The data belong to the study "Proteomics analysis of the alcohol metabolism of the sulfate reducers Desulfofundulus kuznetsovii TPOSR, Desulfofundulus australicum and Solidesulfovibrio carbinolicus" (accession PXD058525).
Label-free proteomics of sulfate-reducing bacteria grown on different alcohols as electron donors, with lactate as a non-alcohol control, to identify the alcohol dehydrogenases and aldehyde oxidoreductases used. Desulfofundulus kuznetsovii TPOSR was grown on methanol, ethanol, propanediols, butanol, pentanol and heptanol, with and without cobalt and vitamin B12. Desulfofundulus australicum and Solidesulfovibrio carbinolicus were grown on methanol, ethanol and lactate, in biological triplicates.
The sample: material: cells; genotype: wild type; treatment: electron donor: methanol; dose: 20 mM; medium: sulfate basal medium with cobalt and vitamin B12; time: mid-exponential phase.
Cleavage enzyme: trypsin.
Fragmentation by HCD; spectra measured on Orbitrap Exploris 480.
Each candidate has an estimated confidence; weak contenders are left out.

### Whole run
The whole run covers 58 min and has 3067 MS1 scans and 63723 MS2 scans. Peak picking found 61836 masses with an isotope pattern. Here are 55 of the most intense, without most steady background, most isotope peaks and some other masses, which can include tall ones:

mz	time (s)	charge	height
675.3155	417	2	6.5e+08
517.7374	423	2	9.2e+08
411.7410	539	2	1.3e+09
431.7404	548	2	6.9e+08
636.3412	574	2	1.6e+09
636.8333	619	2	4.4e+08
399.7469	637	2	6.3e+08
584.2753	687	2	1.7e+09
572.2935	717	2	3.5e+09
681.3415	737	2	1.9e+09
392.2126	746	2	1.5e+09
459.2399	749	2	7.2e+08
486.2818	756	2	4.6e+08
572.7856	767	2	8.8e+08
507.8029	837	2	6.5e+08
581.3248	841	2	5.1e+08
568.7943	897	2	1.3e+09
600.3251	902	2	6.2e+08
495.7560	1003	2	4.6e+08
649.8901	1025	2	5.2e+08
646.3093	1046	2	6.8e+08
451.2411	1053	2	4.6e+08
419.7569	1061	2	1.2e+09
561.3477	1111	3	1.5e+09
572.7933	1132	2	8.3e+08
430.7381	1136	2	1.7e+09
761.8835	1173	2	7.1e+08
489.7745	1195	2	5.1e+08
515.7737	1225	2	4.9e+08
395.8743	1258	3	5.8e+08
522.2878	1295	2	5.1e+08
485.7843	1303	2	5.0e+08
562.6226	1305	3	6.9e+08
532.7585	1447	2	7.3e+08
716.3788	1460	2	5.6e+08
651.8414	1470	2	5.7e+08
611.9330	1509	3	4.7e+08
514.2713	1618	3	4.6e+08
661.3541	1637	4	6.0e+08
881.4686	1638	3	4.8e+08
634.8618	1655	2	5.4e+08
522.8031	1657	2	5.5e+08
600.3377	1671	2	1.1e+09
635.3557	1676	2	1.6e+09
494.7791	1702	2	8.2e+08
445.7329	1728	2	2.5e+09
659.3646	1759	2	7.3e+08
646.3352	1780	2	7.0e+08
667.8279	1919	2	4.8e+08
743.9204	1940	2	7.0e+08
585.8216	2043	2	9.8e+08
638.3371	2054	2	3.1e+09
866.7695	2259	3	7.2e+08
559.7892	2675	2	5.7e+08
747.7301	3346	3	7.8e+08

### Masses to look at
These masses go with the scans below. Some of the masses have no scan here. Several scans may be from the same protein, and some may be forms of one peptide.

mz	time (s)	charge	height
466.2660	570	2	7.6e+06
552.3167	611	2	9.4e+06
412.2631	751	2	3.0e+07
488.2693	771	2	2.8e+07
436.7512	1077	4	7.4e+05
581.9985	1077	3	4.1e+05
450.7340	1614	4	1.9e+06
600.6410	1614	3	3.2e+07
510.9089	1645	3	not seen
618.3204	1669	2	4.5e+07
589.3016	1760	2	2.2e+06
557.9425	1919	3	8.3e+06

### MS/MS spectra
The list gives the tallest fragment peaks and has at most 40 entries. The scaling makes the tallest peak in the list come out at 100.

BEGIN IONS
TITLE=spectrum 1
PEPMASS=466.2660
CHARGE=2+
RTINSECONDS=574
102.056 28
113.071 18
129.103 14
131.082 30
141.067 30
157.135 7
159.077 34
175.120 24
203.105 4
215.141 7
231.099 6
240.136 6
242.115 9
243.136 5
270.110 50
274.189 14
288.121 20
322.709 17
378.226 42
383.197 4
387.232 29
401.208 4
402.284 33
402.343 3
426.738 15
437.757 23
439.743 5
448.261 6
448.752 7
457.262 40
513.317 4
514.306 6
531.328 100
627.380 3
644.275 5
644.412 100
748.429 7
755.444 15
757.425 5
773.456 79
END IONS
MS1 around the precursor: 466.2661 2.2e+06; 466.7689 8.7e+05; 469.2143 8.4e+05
First choice: GTEIEKVR
Match probability: 0.99
Other possibilities: -
From: Small ribosomal subunit protein uS3 (rpsC, A0A4P6HMI5, Solidesulfovibrio carbinolicus)
Peak assignments: 175.120 = y1+ | 274.189 = y2+ | 402.284 = y3+ | 531.328 = y4+ | 644.412 = y5+ | 322.709 = y5++ | 773.456 = y6+ | 387.232 = y6++ | 437.757 = y7++ | 159.077 = b2+ | 288.121 = b3+ | 401.208 = b4+ | 513.317 = y4-H2O+ | 514.306 = y4-NH3+ | 627.380 = y5-NH3+ | 755.444 = y6-H2O+ | 378.226 = y6-H2O++ | 141.067 = b2-H2O+ | 270.110 = b3-H2O+ | 383.197 = b4-H2O+ | 131.082 = a2+ | 457.262 = precursor-H2O++ | 203.105 = internal TE-CO | 215.141 = internal EI-CO | 231.099 = internal TE | 243.136 = internal EI | 102.056 = imm. E

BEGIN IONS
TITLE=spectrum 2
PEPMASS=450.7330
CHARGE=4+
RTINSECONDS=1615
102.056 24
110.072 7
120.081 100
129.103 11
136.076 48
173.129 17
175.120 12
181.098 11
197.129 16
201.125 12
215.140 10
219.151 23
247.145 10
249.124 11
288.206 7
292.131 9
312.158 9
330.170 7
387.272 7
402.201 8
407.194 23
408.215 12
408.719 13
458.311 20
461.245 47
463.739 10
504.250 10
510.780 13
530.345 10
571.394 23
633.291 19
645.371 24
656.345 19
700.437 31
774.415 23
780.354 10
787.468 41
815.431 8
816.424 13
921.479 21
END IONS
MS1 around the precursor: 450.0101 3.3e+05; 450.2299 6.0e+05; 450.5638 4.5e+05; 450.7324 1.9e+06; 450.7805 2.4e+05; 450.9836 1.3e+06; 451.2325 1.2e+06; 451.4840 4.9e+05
First choice: KDYPEFVFEDNKIR
Match probability: 0.99
Other possibilities: -
From: Small ribosomal subunit protein uS3 (rpsC, A0A4P6HMI5, Solidesulfovibrio carbinolicus)
Peak assignments: 175.120 = y1+ | 288.206 = y2+ | 530.345 = y4+ | 645.371 = y5+ | 774.415 = y6+ | 921.479 = y7+ | 461.245 = y7++ | 510.780 = y8++ | 407.194 = b3+ | 504.250 = b4+ | 633.291 = b5+ | 780.354 = b6+ | 219.151 = internal FV-CO | 247.145 = internal FV | 102.056 = imm. E | 120.081 = imm. F | 136.076 = imm. Y

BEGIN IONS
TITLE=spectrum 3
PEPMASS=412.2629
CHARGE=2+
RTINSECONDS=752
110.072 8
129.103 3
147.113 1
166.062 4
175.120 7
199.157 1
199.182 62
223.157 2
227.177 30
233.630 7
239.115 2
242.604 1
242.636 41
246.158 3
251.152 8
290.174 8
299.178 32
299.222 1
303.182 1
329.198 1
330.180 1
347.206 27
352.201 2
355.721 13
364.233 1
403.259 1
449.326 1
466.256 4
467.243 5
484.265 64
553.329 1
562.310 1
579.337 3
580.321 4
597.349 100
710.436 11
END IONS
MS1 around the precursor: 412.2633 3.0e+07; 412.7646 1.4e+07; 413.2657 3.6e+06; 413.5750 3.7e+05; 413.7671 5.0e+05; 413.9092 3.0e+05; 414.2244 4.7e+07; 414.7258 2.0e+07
First choice: LIIHTAR
Match probability: 0.99
Other possibilities: -
From: Small ribosomal subunit protein uS3 (rpsC, A0A4P6HMI5, Solidesulfovibrio carbinolicus)
Peak assignments: 175.120 = y1+ | 246.158 = y2+ | 347.206 = y3+ | 484.265 = y4+ | 242.636 = y4++ | 597.349 = y5+ | 299.178 = y5++ | 710.436 = y6+ | 355.721 = y6++ | 227.177 = b2+ | 329.198 = y3-H2O+ | 330.180 = y3-NH3+ | 466.256 = y4-H2O+ | 467.243 = y4-NH3+ | 233.630 = y4-H2O++ | 579.337 = y5-H2O+ | 580.321 = y5-NH3+ | 290.174 = y5-H2O++ | 199.182 = a2+ | 403.259 = precursor-H2O++ | 223.157 = internal IH-CO | 239.115 = internal HT | 251.152 = internal IH | 352.201 = internal IHT | 364.233 = internal IIH | 110.072 = imm. H

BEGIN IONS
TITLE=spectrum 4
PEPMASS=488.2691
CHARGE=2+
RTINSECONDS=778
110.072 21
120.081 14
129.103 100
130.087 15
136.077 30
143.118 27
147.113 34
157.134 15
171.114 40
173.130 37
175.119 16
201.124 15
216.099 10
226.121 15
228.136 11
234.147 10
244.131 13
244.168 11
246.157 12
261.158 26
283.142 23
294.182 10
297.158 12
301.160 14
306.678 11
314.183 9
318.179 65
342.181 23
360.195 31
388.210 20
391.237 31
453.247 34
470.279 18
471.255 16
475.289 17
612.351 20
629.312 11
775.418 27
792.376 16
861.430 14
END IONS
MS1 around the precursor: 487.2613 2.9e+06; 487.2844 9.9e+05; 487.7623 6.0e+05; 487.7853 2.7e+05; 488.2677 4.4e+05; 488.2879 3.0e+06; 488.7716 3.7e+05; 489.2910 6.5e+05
First choice: SLYHAGISK
Match probability: 0.99
Other possibilities: -
From: Small ribosomal subunit protein uS3 (rpsC, A0A4P6HMI5, Solidesulfovibrio carbinolicus)
Peak assignments: 147.113 = y1+ | 234.147 = y2+ | 475.289 = y5+ | 612.351 = y6+ | 306.678 = y6++ | 775.418 = y7+ | 388.210 = y7++ | 201.124 = b2+ | 629.312 = b6+ | 129.103 = y1-H2O+ | 130.087 = y1-NH3+ | 173.130 = a2+ | 110.072 = imm. H | 136.077 = imm. Y

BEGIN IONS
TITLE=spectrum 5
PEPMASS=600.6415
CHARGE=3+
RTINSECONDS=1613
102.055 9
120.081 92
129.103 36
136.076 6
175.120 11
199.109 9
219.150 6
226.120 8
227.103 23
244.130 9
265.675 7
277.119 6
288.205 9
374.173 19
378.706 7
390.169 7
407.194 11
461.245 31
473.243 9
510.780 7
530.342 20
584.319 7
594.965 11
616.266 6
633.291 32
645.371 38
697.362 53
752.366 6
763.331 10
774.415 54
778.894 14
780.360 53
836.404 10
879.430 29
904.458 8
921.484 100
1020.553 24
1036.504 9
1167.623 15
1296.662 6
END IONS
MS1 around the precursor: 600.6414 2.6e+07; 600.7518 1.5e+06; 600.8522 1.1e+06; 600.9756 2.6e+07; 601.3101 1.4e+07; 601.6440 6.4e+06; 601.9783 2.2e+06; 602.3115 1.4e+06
Same neutral mass as scan 2, in a different charge state and at about the same time. The peaks in common include scan 2's y1+, y2+, y4+, y5+, y6+, y7+, y7++ and y8++.
First choice: KDYPEFVFEDNKIR
Match probability: 0.99
Other possibilities: -
From: Small ribosomal subunit protein uS3 (rpsC, A0A4P6HMI5, Solidesulfovibrio carbinolicus)
Peak assignments: 175.120 = y1+ | 288.205 = y2+ | 530.342 = y4+ | 265.675 = y4++ | 645.371 = y5+ | 774.415 = y6+ | 921.484 = y7+ | 461.245 = y7++ | 1020.553 = y8+ | 510.780 = y8++ | 1167.623 = y9+ | 584.319 = y9++ | 1296.662 = y10+ | 697.362 = y11++ | 778.894 = y12++ | 836.404 = y13++ | 244.130 = b2+ | 407.194 = b3+ | 633.291 = b5+ | 780.360 = b6+ | 879.430 = b7+ | 378.706 = y6-H2O++ | 904.458 = y7-NH3+ | 226.120 = b2-H2O+ | 227.103 = b2-NH3+ | 390.169 = b3-NH3+ | 616.266 = b5-NH3+ | 763.331 = b6-NH3+ | 752.366 = a6+ | 594.965 = precursor-NH3+++ | 277.119 = internal EF | 374.173 = internal PEF | 473.243 = internal PEFV | 102.055 = imm. E | 120.081 = imm. F | 136.076 = imm. Y

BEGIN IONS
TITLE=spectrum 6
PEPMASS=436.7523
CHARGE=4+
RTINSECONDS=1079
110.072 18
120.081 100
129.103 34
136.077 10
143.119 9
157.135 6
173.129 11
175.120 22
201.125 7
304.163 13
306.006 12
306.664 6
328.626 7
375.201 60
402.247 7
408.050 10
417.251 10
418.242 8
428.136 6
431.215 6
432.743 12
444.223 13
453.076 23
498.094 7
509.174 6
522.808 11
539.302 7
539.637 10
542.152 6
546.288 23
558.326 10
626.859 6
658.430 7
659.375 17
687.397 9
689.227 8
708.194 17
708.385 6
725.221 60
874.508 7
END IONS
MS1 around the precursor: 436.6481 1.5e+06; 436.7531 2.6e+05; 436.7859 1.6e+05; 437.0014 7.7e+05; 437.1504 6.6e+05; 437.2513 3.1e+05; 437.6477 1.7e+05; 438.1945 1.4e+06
First choice: KSLYHAGISKIEIER
Match probability: 0.99
Other possibilities: -
From: Small ribosomal subunit protein uS3 (rpsC, A0A4P6HMI5, Solidesulfovibrio carbinolicus)
Peak assignments: 175.120 = y1+ | 304.163 = y2+ | 417.251 = y3+ | 546.288 = y4+ | 659.375 = y5+ | 874.508 = y7+ | 522.808 = y9++ | 558.326 = y10++ | 626.859 = y11++ | 418.242 = y11+++ | 708.385 = y12++ | 539.302 = y14+++ | 306.664 = b5-NH3++ | 110.072 = imm. H | 136.077 = imm. Y | 539.637 = y14+++ 13C

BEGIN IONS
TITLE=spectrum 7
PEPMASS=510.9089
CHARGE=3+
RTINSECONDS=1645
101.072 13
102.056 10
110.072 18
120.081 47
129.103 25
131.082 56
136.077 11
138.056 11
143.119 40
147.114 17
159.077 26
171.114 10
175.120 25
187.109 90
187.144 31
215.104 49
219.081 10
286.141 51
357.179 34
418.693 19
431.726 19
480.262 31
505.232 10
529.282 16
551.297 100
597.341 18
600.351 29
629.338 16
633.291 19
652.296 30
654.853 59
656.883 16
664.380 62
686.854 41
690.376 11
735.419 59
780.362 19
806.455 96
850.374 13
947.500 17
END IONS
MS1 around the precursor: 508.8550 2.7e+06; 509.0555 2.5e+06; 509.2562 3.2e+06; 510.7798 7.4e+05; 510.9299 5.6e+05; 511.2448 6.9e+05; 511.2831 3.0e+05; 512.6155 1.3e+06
Against scan 5, the neutral mass is about 269.20 Da lighter. Recurring here: that scan's b5+ and b6+. Moved by the same mass: scan 5's y7+ to 652.296 (y5+ here).
First choice: KDYPEFVFEDNK
Match probability: 0.99
Other possibilities: -
From: Small ribosomal subunit protein uS3 (rpsC, A0A4P6HMI5, Solidesulfovibrio carbinolicus)
Peak assignments: 147.114 = y1+ | 131.082 = y2++ | 505.232 = y4+ | 652.296 = y5+ | 633.291 = b5+ | 780.362 = b6+ | 129.103 = y1-H2O+ | 102.056 = imm. E | 120.081 = imm. F | 136.077 = imm. Y

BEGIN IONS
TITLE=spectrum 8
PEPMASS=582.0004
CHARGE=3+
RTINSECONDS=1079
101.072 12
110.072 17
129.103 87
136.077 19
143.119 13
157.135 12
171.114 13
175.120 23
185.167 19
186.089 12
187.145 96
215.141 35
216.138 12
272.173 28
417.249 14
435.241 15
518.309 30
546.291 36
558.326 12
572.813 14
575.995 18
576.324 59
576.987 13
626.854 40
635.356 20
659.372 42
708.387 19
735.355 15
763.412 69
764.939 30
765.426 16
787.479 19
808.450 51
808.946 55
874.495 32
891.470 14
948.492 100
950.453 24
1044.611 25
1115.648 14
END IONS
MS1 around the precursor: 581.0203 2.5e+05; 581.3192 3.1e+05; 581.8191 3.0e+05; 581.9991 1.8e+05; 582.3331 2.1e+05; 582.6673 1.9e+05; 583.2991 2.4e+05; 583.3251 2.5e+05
Same neutral mass as scan 6, at another charge and at about the same time. Shared peaks include scan 6's y1+, y3+, y4+, y5+, y7+, y10++, y11++ and y12++.
First choice: KSLYHAGISKIEIER
Match probability: 0.99
Other possibilities: -
From: Small ribosomal subunit protein uS3 (rpsC, A0A4P6HMI5, Solidesulfovibrio carbinolicus)
Peak assignments: 175.120 = y1+ | 417.249 = y3+ | 546.291 = y4+ | 659.372 = y5+ | 787.479 = y6+ | 874.495 = y7+ | 1044.611 = y9+ | 1115.648 = y10+ | 558.326 = y10++ | 626.854 = y11++ | 708.387 = y12++ | 764.939 = y13++ | 808.450 = y14++ | 216.138 = b2+ | 575.995 = precursor-H2O+++ | 576.324 = precursor-NH3+++ | 143.119 = internal GI-CO | 171.114 = internal GI | 110.072 = imm. H | 136.077 = imm. Y | 808.946 = y14++ 13C
Likely also present: TLGQGATVYPR (2+), giving 215.141 = b2+ | 272.173 = y2+ | 635.356 = y5+ | 763.412 = y7+ | 891.470 = y8+ | 948.492 = y9+

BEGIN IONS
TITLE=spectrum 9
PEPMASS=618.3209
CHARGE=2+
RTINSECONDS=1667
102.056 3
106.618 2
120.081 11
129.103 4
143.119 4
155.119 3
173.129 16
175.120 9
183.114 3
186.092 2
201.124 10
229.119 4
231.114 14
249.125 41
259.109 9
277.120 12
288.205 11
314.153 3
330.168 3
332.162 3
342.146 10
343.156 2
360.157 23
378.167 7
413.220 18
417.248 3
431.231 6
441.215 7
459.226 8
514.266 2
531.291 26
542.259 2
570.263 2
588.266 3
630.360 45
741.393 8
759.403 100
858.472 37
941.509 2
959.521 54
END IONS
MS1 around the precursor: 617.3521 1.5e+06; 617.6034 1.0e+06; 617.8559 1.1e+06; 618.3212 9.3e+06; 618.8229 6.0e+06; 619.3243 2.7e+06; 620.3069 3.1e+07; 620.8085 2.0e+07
First choice: EFTVEVNEIR
Match probability: 0.99
Other possibilities: -
From: Small ribosomal subunit protein uS3 (rpsC, A0A4P6HMI5, Solidesulfovibrio carbinolicus)
Peak assignments: 175.120 = y1+ | 288.205 = y2+ | 417.248 = y3+ | 531.291 = y4+ | 630.360 = y5+ | 759.403 = y6+ | 858.472 = y7+ | 959.521 = y8+ | 277.120 = b2+ | 378.167 = b3+ | 514.266 = y4-NH3+ | 741.393 = y6-H2O+ | 941.509 = y8-H2O+ | 259.109 = b2-H2O+ | 360.157 = b3-H2O+ | 459.226 = b4-H2O+ | 588.266 = b5-H2O+ | 102.056 = a1+ | 249.125 = a2+ | 173.129 = internal TV-CO | 183.114 = internal TV-H2O | 201.124 = internal TV | 229.119 = internal VE | 330.168 = internal TVE | 120.081 = imm. F

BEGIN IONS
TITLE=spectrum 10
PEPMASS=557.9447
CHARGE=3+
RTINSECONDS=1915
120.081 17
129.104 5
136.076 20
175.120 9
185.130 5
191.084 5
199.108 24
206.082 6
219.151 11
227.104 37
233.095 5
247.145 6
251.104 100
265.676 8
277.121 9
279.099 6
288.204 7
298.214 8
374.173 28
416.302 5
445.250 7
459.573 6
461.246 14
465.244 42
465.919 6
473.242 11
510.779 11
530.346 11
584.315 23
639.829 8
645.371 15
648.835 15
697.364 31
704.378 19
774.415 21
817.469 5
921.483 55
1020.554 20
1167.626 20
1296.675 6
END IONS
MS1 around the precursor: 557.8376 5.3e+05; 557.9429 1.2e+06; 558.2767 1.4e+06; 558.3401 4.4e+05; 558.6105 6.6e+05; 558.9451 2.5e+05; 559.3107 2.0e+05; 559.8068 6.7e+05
Compared with scan 5, this peptide measures about 128.09 Da lighter. Recurring here: that scan's y7+, y7++, y8+, y8++, y9+, y9++, y10+ and y11++. Shifted by that mass: that scan's b3+ to 279.099 (b2+ here).
First choice: DYPEFVFEDNKIR
Match probability: 0.99
Other possibilities: -
From: Small ribosomal subunit protein uS3 (rpsC, A0A4P6HMI5, Solidesulfovibrio carbinolicus)
Peak assignments: 175.120 = y1+ | 288.204 = y2+ | 416.302 = y3+ | 530.346 = y4+ | 265.676 = y4++ | 645.371 = y5+ | 774.415 = y6+ | 921.483 = y7+ | 461.246 = y7++ | 1020.554 = y8+ | 510.779 = y8++ | 1167.626 = y9+ | 584.315 = y9++ | 1296.675 = y10+ | 648.835 = y10++ | 697.364 = y11++ | 465.244 = y11+++ | 279.099 = b2+ | 639.829 = y10-H2O++ | 251.104 = a2+ | 199.108 = internal PE-CO | 219.151 = internal FV-CO | 227.104 = internal PE | 247.145 = internal FV | 277.121 = internal EF | 374.173 = internal PEF | 473.242 = internal PEFV | 120.081 = imm. F | 136.076 = imm. Y

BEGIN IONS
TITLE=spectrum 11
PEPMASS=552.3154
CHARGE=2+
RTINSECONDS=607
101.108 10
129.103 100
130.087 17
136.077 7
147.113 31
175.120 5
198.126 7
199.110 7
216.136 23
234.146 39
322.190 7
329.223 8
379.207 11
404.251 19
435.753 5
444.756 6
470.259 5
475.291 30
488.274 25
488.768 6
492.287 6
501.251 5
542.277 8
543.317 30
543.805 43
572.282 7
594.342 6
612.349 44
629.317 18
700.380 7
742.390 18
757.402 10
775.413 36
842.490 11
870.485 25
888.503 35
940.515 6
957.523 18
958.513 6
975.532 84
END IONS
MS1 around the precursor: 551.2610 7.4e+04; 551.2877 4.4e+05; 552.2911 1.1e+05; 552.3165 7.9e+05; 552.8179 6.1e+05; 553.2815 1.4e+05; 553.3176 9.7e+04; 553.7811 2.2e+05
Against scan 4, this peptide measures about 128.09 Da heavier. Recurring here: scan 4's y1+, y2+, y5+, y6+ and y7+. Shifted by that mass: that scan's b2+ to 329.223 (b3+ here), b6+ to 757.402 (b7+ here).
First choice: KSLYHAGISK
Match probability: 0.99
Other possibilities: -
From: Small ribosomal subunit protein uS3 (rpsC, A0A4P6HMI5, Solidesulfovibrio carbinolicus)
Peak assignments: 147.113 = y1+ | 234.146 = y2+ | 404.251 = y4+ | 475.291 = y5+ | 612.349 = y6+ | 775.413 = y7+ | 888.503 = y8+ | 444.756 = y8++ | 975.532 = y9+ | 488.274 = y9++ | 216.136 = b2+ | 329.223 = b3+ | 492.287 = b4+ | 700.380 = b6+ | 757.402 = b7+ | 379.207 = b7++ | 870.485 = b8+ | 435.753 = b8++ | 957.523 = b9+ | 129.103 = y1-H2O+ | 130.087 = y1-NH3+ | 594.342 = y6-H2O+ | 958.513 = y9-NH3+ | 198.126 = b2-H2O+ | 199.110 = b2-NH3+ | 470.259 = b9-H2O++ | 101.108 = a1+ | 842.490 = a8+ | 543.317 = precursor-H2O++ | 543.805 = precursor-NH3++ | 501.251 = internal SLYH | 136.077 = imm. Y

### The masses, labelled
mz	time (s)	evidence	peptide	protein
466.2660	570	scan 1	GTEIEKVR	rpsC
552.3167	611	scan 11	KSLYHAGISK	rpsC
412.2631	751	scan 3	LIIHTAR	rpsC
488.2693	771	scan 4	SLYHAGISK	rpsC
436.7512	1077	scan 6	KSLYHAGISKIEIER	rpsC
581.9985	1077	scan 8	KSLYHAGISKIEIER	rpsC
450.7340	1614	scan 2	KDYPEFVFEDNKIR	rpsC
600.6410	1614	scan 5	KDYPEFVFEDNKIR	rpsC
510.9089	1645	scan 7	KDYPEFVFEDNK	rpsC
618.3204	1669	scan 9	EFTVEVNEIR	rpsC
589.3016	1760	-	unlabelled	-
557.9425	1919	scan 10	DYPEFVFEDNKIR	rpsC

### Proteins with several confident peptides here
- Scans 1, 2, 3, 4, 5, 6, 7, 8, 9, 10 and 11: 9 peptides of Small ribosomal subunit protein uS3 (rpsC, A0A4P6HMI5, Solidesulfovibrio carbinolicus). These scans cover residues 26-39, 44-58, 65-71, 80-87 and 97-106 of its 213 residues.